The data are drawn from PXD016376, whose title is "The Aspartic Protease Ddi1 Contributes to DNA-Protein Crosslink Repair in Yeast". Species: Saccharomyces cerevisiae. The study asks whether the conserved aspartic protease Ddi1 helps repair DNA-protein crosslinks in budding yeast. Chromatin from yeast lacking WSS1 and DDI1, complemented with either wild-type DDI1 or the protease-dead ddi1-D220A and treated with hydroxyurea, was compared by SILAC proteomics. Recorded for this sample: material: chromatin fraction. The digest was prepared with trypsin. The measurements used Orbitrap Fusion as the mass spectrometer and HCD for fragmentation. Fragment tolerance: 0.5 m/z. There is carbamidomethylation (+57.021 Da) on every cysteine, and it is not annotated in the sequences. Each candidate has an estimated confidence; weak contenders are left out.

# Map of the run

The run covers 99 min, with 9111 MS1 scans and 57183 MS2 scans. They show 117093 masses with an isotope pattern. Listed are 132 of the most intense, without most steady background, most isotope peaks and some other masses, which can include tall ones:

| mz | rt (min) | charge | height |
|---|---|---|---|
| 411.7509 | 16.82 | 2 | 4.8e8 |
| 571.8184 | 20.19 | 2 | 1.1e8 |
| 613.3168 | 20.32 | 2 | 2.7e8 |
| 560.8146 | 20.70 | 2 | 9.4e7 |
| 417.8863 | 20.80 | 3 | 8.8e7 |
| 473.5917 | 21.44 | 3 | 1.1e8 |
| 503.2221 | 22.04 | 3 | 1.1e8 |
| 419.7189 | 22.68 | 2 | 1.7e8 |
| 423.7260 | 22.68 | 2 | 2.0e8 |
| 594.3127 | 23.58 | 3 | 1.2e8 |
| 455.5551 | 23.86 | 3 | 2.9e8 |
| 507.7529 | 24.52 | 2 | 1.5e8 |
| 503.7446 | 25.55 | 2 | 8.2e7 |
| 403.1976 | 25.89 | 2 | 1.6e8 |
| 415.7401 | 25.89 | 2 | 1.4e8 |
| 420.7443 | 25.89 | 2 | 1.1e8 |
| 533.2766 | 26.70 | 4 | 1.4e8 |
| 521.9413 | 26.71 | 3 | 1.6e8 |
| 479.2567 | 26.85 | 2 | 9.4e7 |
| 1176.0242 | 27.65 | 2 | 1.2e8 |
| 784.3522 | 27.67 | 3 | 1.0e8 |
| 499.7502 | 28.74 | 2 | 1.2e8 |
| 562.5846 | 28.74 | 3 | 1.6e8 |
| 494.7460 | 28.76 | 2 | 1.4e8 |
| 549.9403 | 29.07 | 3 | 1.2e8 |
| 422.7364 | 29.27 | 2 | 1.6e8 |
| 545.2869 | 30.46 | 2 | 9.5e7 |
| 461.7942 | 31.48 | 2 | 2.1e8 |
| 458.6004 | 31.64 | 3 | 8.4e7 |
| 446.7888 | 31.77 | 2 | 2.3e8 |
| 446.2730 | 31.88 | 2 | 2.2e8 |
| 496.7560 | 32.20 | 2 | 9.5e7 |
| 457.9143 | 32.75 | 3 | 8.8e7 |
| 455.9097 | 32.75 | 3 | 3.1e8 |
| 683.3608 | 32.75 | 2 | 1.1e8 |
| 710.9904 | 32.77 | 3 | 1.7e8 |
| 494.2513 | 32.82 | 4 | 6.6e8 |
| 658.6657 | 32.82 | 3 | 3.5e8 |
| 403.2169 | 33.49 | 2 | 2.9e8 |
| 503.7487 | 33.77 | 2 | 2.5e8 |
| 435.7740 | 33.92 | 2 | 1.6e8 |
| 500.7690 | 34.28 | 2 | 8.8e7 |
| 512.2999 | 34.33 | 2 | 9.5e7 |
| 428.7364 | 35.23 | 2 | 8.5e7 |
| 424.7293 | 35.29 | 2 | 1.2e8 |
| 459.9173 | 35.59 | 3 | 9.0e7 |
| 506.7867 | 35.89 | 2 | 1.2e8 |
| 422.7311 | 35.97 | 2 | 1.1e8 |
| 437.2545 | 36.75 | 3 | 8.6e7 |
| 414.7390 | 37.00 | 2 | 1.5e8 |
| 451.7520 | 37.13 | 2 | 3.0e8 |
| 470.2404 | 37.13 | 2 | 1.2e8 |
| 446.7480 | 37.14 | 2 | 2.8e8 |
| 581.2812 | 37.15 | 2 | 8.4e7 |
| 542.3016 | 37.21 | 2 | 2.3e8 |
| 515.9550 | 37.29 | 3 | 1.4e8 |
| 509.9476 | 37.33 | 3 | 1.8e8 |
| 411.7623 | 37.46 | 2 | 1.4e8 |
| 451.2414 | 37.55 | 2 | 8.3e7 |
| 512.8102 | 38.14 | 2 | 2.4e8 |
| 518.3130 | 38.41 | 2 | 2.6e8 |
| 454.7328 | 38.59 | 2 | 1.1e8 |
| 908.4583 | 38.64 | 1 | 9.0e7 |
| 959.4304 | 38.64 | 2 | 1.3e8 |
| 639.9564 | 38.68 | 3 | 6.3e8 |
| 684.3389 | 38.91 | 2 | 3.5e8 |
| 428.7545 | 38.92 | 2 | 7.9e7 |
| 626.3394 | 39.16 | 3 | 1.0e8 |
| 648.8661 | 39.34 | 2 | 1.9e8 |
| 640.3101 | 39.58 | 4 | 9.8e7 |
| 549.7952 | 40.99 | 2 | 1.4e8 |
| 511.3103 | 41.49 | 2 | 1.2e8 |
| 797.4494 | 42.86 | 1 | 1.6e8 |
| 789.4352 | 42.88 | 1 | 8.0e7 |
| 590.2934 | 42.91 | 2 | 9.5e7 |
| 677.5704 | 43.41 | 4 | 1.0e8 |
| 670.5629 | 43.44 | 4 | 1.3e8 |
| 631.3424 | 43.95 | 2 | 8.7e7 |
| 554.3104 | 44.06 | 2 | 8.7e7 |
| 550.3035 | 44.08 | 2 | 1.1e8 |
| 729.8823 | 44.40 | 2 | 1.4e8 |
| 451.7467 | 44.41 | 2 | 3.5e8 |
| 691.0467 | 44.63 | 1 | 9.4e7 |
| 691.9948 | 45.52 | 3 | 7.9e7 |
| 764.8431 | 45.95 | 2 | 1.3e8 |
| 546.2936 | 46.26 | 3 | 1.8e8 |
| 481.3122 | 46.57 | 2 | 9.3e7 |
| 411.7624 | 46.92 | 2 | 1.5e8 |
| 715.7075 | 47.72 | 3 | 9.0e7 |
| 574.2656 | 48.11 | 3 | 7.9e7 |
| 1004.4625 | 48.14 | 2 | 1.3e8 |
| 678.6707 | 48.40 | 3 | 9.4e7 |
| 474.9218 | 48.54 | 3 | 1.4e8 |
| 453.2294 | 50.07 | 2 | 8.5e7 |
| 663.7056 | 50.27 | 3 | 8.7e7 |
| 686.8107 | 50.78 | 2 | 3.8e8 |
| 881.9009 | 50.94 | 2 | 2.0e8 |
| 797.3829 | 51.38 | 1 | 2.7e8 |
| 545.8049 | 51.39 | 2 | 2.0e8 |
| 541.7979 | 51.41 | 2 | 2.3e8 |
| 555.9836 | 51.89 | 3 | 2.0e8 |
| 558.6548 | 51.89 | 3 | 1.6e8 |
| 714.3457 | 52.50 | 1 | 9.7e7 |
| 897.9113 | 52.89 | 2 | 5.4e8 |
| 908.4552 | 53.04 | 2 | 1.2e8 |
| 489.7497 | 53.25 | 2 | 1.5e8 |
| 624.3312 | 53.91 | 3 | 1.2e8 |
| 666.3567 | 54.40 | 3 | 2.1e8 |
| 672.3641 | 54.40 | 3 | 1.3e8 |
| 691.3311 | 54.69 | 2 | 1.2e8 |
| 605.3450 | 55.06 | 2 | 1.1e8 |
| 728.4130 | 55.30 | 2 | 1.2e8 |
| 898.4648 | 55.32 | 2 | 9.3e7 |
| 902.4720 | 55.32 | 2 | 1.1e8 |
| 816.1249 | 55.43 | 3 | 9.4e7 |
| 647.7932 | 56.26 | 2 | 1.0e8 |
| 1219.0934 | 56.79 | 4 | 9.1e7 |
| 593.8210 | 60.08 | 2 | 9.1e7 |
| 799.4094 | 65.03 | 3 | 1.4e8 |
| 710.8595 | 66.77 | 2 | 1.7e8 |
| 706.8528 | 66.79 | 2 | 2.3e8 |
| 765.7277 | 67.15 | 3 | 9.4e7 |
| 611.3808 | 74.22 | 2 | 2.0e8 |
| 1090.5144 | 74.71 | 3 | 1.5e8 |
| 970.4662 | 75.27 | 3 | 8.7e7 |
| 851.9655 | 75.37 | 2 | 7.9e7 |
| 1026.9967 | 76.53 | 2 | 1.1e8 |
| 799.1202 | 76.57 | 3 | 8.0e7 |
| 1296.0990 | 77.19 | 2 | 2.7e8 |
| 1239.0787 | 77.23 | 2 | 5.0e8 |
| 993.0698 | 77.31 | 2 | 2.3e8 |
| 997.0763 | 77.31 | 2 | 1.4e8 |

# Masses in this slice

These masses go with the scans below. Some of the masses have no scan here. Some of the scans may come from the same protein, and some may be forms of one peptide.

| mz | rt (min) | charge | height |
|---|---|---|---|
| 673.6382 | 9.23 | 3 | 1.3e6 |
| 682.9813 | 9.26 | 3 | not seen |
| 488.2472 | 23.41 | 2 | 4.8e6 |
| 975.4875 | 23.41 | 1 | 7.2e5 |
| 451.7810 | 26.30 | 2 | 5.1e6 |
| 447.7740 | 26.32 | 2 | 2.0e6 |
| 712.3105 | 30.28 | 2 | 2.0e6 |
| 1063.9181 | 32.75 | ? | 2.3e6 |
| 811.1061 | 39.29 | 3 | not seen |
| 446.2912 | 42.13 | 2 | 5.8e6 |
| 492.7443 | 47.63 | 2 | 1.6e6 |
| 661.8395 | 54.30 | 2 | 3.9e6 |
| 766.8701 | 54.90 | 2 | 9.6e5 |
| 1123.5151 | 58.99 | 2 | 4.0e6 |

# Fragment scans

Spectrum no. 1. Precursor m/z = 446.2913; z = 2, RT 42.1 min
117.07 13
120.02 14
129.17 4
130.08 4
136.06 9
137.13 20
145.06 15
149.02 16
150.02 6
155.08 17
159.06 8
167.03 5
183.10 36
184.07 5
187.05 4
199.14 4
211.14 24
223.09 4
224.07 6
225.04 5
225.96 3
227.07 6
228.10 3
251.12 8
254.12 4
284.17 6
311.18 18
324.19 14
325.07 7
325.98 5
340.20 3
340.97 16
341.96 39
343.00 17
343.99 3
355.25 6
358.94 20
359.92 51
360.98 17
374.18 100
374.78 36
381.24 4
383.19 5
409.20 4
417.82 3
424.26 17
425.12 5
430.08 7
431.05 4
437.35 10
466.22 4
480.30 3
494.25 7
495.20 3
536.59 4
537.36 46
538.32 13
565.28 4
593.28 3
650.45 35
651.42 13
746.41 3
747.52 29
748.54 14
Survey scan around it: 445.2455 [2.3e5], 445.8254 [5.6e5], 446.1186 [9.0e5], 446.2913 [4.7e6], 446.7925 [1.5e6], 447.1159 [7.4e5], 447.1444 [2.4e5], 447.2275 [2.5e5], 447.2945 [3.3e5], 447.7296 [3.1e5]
Sequences that fit:
1. GSPLLIGVK(+8.01) 0.99
Protein: Glutamine--fructose-6-phosphate aminotransferase [isomerizing] (GFA1, P14742)
Annotated peaks: 374.18 [y7^2], 537.36 [y5], 650.45 [y6], 747.52 [y7], 137.13 [y1-H2O], 311.18 [y3], 424.26 [y4], 155.08 [y1], 145.06 [b2], 748.54 [y7 M+1], 117.07 [a2], 538.32 [y5 M+1], 651.42 [y6 M+1], 437.35 [prec-H2O^2], 355.25 [b4], 224.07 [b3-H2O], 425.12 [y4 M+1], 254.12 [y2]

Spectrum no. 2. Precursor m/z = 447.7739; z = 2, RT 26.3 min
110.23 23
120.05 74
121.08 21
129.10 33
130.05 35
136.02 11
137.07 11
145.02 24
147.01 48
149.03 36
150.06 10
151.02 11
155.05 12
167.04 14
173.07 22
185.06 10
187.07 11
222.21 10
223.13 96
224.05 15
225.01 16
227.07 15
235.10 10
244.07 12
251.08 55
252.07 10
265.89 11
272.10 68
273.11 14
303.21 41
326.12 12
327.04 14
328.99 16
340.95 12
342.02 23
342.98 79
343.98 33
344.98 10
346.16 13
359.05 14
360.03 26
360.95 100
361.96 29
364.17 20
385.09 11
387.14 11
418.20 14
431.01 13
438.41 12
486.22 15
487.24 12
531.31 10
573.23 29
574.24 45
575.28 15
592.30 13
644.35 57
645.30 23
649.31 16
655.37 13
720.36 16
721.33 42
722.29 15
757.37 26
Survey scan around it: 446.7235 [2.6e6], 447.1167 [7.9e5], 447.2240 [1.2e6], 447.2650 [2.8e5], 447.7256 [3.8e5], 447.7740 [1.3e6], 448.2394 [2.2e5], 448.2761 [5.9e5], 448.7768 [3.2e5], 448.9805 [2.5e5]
Sequences that fit:
1. HIIIDGVK 0.99
Protein: Glyceraldehyde-3-phosphate dehydrogenase 1 (TDH1, P00360)
Annotated peaks: 223.13 [a2], 644.35 [y6], 251.08 [b2], 147.01 [y1], 574.24 [b5-H2O], 303.21 [y3], 130.05 [y1-NH3], 129.10 [y1-H2O], 757.37 [y7], 645.30 [y6 M+1], 364.17 [b3], 649.31 [b6], 575.28 [b5-H2O M+1], 418.20 [y4], 346.16 [b3-H2O], 592.30 [b5], 531.31 [y5]

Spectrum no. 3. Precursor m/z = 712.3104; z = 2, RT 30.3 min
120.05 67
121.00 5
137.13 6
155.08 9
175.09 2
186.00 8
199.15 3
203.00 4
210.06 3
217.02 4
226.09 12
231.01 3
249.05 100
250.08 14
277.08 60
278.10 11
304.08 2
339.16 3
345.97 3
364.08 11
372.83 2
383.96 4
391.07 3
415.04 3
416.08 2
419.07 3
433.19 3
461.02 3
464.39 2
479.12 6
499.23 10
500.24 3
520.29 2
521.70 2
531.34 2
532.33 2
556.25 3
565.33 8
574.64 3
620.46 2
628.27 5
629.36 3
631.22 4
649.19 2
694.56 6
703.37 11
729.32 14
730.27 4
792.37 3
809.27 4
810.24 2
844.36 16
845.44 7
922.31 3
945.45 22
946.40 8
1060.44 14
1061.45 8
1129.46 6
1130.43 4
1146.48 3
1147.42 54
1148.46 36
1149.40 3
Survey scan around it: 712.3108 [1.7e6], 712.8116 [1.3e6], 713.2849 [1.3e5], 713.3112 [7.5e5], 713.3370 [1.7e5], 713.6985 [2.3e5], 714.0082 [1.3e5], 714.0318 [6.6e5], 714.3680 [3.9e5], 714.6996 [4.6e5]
Sequences that fit:
1. FESDTDTECIAK(+8.01) 0.99
Protein: Glutamine--fructose-6-phosphate aminotransferase [isomerizing] (GFA1, P14742)
Annotated peaks: 249.05 [a2], 277.08 [b2], 1147.42 [y10], 1148.46 [y10 M+1], 945.45 [y8], 844.36 [y7], 1060.44 [y9], 729.32 [y6], 226.09 [y2], 703.37 [prec-H2O^2], 364.08 [b3], 499.23 [y4], 155.08 [y1], 1061.45 [y9 M+1], 565.33 [y10-H2O^2], 946.40 [y8 M+1], 845.44 [y7 M+1], 1129.46 [y10-H2O], 137.13 [y1-H2O], 479.12 [b4], 628.27 [y5], 730.27 [y6 M+1], 339.16 [y3], 461.02 [b4-H2O], 500.24 [y4 M+1]

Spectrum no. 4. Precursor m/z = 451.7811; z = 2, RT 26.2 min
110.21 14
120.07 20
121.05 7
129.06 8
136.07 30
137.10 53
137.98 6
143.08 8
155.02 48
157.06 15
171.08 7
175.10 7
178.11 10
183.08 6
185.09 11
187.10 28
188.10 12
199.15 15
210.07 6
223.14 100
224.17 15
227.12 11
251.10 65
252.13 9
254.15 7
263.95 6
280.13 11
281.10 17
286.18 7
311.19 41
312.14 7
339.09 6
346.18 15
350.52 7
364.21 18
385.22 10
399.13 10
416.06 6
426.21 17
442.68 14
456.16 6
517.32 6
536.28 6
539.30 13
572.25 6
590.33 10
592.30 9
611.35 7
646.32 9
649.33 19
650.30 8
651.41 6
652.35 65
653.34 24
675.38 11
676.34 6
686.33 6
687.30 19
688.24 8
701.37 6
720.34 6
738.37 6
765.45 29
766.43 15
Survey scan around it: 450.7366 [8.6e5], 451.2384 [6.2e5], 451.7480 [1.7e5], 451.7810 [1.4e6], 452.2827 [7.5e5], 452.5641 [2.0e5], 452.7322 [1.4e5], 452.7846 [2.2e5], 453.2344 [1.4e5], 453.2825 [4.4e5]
Against scan 2, this peptide measures about 8.01 Da heavier. The peaks in common include that scan's b2, b3, b5 and b6. Moved by the same mass: scan 2's y1 to 155.02, y3 to 311.19, y4 to 426.21, y5 to 539.30, y6 to 652.35.
Sequences that fit:
1. HIIIDGVK(+8.01) 0.99
Protein: Glyceraldehyde-3-phosphate dehydrogenase 1 (TDH1, P00360)
Annotated peaks: 223.14 [a2], 652.35 [y6], 251.10 [b2], 137.10 [y1-H2O], 155.02 [y1], 311.19 [y3], 765.45 [y7], 653.34 [y6 M+1], 649.33 [b6], 364.21 [b3], 426.21 [y4], 346.18 [b3-H2O], 766.43 [y7 M+1], 442.68 [prec-H2O^2], 539.30 [y5], 592.30 [b5], 650.30 [b6 M+1], 254.15 [y2]

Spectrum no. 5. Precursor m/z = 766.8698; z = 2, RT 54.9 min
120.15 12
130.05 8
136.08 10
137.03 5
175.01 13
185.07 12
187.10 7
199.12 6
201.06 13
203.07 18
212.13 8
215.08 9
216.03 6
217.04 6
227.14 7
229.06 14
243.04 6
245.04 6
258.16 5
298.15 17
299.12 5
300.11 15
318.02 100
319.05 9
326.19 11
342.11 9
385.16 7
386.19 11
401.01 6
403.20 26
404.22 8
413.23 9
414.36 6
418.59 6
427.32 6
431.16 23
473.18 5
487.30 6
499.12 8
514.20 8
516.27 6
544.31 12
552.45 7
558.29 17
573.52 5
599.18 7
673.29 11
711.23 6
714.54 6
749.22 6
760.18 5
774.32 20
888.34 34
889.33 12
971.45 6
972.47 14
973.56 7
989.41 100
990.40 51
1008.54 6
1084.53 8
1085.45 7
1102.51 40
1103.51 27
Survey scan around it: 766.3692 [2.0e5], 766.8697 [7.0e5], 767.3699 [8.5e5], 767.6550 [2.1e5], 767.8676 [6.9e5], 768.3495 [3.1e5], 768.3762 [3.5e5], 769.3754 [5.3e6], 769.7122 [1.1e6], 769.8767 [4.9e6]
Sequences that fit:
1. MADLLTNTDMEIR(+10.01) 0.99
Protein: Nucleolar protein 4 (NOP4, P37838)
Annotated peaks: 318.02 [b3], 989.41 [y8], 990.40 [y8 M+1], 1102.51 [y9], 888.34 [y7], 1103.51 [y9 M+1], 403.20 [a4], 431.16 [b4], 774.32 [y6], 203.07 [b2], 298.15 [y2], 558.29 [y4], 300.11 [b3-H2O], 972.47 [y8-NH3], 175.01 [a2], 185.07 [y1 or b2-H2O], 889.33 [y7 M+1], 544.31 [b5], 673.29 [y5], 413.23 [b4-H2O], 1084.53 [y9-H2O], 973.56 [y8-NH3 M+1], 971.45 [y8-H2O], 427.32 [y3], 516.27 [a5]

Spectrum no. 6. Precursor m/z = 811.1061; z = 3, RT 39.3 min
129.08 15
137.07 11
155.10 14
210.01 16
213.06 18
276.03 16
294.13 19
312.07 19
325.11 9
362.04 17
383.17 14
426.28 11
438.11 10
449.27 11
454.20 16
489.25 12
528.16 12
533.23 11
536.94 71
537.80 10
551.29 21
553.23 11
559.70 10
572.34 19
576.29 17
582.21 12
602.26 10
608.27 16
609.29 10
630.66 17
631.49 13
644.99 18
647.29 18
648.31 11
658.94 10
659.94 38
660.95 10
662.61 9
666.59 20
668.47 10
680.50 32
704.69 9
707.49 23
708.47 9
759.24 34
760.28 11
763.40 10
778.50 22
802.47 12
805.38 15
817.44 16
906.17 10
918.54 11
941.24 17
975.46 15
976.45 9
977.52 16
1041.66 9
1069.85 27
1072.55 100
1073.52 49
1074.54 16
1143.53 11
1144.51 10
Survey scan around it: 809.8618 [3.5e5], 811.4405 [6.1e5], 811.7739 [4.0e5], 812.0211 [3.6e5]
Sequences that fit: no confident match

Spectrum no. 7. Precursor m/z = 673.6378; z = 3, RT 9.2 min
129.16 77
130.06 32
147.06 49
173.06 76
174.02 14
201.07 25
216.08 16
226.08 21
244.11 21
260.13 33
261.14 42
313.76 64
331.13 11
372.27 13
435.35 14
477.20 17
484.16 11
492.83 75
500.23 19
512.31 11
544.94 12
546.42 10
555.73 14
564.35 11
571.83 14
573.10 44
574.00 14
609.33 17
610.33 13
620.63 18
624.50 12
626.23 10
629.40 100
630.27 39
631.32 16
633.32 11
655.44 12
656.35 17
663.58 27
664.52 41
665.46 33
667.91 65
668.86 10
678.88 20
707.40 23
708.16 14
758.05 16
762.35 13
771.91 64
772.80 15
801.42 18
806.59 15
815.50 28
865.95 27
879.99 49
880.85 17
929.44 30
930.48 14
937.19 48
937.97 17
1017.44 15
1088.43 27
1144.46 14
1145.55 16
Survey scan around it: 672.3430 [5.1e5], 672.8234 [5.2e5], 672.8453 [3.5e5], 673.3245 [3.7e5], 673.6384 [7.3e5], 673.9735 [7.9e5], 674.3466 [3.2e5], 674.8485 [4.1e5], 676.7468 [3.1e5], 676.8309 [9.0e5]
Sequences that fit:
1. RTRPDNEDTGDVGESENK 0.99
Protein: Nucleolar protein 4 (NOP4, P37838)
Annotated peaks: 629.40 [b11^2], 129.16 [a1 or y1-H2O], 492.83 [b8^2], 667.91 [prec-H2O^3], 313.76 [b5^2], 771.91 [b14^2], 879.99 [b16^2], 147.06 [y1], 937.19 [b17^2], 261.14 [y2], 815.50 [b15^2], 707.40 [b13^2], 244.11 [y2-NH3], 678.88 [b12^2], 609.33 [b5-NH3], 477.20 [y4], 806.59 [b15-H2O^2], 435.35 [b7^2], 571.83 [b10^2], 372.27 [y3-H2O], 762.35 [y7], 626.23 [b5]

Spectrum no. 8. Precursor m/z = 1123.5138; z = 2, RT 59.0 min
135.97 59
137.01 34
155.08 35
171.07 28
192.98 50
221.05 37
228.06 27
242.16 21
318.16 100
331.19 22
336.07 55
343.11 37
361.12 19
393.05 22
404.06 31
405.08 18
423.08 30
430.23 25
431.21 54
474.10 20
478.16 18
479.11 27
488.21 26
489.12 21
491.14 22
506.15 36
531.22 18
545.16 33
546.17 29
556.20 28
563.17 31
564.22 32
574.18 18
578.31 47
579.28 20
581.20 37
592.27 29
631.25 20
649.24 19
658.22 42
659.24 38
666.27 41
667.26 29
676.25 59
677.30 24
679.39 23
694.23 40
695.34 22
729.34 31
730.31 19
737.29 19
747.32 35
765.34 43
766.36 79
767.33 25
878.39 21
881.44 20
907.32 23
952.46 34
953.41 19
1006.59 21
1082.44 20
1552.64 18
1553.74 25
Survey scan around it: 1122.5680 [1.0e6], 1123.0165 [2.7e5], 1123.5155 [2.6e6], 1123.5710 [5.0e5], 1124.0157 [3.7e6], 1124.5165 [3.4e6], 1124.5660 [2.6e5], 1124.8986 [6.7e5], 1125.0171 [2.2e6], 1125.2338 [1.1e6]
Sequences that fit:
1. GYDSTGIAIDGDEADSTFIYK(+8.01) 0.99
Protein: Glutamine--fructose-6-phosphate aminotransferase [isomerizing] (GFA1, P14742)
Annotated peaks: 318.16 [y2], 766.36 [y6], 135.97 [Y immonium], 676.25 [b7-H2O], 336.07 [b3], 431.21 [y3], 192.98 [a2], 578.31 [y4], 765.34 [b8], 666.27 [a7], 694.23 [b7], 221.05 [b2], 581.20 [b6], 506.15 [b5-H2O], 747.32 [b8-H2O], 155.08 [y1], 952.46 [y8], 563.17 [b6-H2O], 423.08 [b4], 767.33 [y6 M+1], 677.30 [b7-H2O M+1], 679.39 [y5], 695.34 [b7 M+1], 878.39 [b9], 579.28 [y4 M+1], 881.44 [y7], 737.29 [a8], 953.41 [y8 M+1], 1552.64 [y14]

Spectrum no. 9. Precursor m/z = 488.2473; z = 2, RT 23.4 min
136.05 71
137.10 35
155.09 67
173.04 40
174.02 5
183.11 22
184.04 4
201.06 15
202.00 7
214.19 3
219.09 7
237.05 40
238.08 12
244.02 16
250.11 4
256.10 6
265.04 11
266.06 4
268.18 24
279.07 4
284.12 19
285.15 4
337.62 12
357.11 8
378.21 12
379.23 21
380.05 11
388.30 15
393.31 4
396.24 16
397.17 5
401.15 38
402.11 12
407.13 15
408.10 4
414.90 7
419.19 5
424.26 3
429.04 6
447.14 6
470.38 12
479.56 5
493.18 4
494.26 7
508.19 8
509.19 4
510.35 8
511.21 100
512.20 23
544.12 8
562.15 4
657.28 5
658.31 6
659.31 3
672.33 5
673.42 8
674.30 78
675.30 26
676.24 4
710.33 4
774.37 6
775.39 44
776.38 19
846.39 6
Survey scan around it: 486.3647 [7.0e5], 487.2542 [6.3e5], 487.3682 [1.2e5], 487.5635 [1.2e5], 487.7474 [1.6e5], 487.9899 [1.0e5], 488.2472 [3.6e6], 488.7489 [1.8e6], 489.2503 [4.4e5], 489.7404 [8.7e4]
Sequences that fit:
1. EATYDQIK(+8.01) 0.99
Protein: Glyceraldehyde-3-phosphate dehydrogenase 1 (TDH1, P00360)
Annotated peaks: 511.21 [y4], 674.30 [y5], 136.05 [Y immonium], 155.09 [y1], 775.39 [y6], 173.04 [a2], 675.30 [y5 M+1], 268.18 [y2], 512.20 [y4 M+1], 183.11 [b2-H2O], 379.23 [y3-NH3 or y6-H2O^2], 776.38 [y6 M+1], 284.12 [b3-H2O], 396.24 [y3], 388.30 [y6^2], 201.06 [b2], 378.21 [y3-H2O], 337.62 [y5^2], 494.26 [y4-NH3], 447.14 [b4-H2O], 256.10 [y4^2], 846.39 [y7], 657.28 [y5-NH3], 397.17 [y3 M+1], 493.18 [y4-H2O], 562.15 [b5-H2O], 250.11 [y2-H2O]

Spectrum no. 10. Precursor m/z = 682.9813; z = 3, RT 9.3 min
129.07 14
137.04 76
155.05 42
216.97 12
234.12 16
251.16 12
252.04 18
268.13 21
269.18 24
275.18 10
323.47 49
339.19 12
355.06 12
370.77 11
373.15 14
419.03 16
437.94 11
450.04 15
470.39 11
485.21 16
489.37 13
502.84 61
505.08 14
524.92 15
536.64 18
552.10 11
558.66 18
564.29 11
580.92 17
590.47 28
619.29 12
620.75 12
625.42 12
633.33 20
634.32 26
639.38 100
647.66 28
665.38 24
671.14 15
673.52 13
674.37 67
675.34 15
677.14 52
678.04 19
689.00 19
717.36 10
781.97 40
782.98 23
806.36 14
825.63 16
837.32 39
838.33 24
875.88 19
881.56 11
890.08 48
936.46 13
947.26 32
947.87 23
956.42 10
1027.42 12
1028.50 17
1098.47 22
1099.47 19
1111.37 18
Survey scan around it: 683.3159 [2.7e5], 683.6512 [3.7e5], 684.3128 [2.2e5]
Sequences that fit:
1. R(+10.01)TR(+10.01)PDNEDTGDVGESENK(+8.01) 0.99
Protein: Nucleolar protein 4 (NOP4, P37838)
Annotated peaks: 639.38 [b11^2], 137.04 [y1-H2O], 502.84 [b8^2], 677.14 [prec-H2O^3], 323.47 [b5^2], 890.08 [b16^2], 155.05 [y1], 781.97 [b14^2], 947.26 [b17^2], 269.18 [y2], 268.13 [b2], 689.00 [b12^2], 825.63 [b15^2], 485.21 [y4], 671.14 [y6], 251.16 [b2-NH3 or y2-H2O], 717.36 [b13^2]

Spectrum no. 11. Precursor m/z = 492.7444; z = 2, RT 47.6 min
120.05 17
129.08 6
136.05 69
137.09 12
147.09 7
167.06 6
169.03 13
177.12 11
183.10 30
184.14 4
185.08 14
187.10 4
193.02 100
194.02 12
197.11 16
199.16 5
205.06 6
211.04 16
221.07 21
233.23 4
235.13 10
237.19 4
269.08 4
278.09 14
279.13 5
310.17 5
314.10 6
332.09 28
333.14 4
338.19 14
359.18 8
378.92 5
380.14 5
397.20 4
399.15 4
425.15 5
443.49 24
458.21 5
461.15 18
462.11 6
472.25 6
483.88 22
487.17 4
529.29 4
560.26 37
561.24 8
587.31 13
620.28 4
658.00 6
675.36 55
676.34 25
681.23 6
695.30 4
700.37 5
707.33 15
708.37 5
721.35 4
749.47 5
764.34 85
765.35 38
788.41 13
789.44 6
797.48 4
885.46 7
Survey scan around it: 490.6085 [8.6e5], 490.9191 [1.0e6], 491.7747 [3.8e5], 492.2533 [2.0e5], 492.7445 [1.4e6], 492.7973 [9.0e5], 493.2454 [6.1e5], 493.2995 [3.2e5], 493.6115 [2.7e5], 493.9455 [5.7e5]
Sequences that fit:
1. GYGFVEFR(+10.01) 0.99
Protein: Nucleolar protein 4 (NOP4, P37838)
Annotated peaks: 193.02 [a2], 764.34 [y6], 136.05 [Y immonium], 765.35 [y6 M+1], 560.26 [y4], 332.09 [y2], 483.88 [prec-H2O^2], 221.07 [b2], 461.15 [y3], 120.05 [F immonium], 707.33 [y5], 185.08 [y1], 278.09 [b3], 561.24 [y4 M+1], 167.06 [y1-H2O], 462.11 [y3 M+1], 314.10 [y2-H2O], 708.37 [y5 M+1], 425.15 [b4]

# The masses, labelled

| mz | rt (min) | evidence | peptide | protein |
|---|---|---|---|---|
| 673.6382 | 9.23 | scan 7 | RTRPDNEDTGDVGESENK | NOP4 |
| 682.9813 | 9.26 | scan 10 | R(+10.01)TR(+10.01)PDNEDTGDVGESENK(+8.01) | NOP4 |
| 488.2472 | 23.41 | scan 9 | EATYDQIK(+8.01) | TDH1 |
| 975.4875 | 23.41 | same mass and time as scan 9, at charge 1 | EATYDQIK(+8.01) | TDH1 |
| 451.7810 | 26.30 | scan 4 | HIIIDGVK(+8.01) | TDH1 |
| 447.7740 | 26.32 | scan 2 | HIIIDGVK | TDH1 |
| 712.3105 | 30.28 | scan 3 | FESDTDTECIAK(+8.01) | GFA1 |
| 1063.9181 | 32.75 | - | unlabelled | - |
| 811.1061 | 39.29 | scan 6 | unlabelled | - |
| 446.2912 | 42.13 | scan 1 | GSPLLIGVK(+8.01) | GFA1 |
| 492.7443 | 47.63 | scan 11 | GYGFVEFR(+10.01) | NOP4 |
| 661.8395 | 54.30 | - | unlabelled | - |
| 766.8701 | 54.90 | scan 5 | MADLLTNTDMEIR(+10.01) | NOP4 |
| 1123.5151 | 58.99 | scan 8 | GYDSTGIAIDGDEADSTFIYK(+8.01) | GFA1 |

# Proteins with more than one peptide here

- Scans 1, 3 and 8: 3 peptides of Glutamine--fructose-6-phosphate aminotransferase [isomerizing] (GFA1, P14742). These scans cover residues 34-54, 135-146 and 198-206 of its 717 residues.
- Scans 2, 4 and 9: 2 peptides of Glyceraldehyde-3-phosphate dehydrogenase 1 (TDH1, P00360). These scans cover residues 64-71 and 250-257 of its 332 residues.
- Scans 5, 7, 10 and 11: 3 peptides of Nucleolar protein 4 (NOP4, P37838). These scans cover residues 428-440, 554-561 and 631-648 of its 685 residues.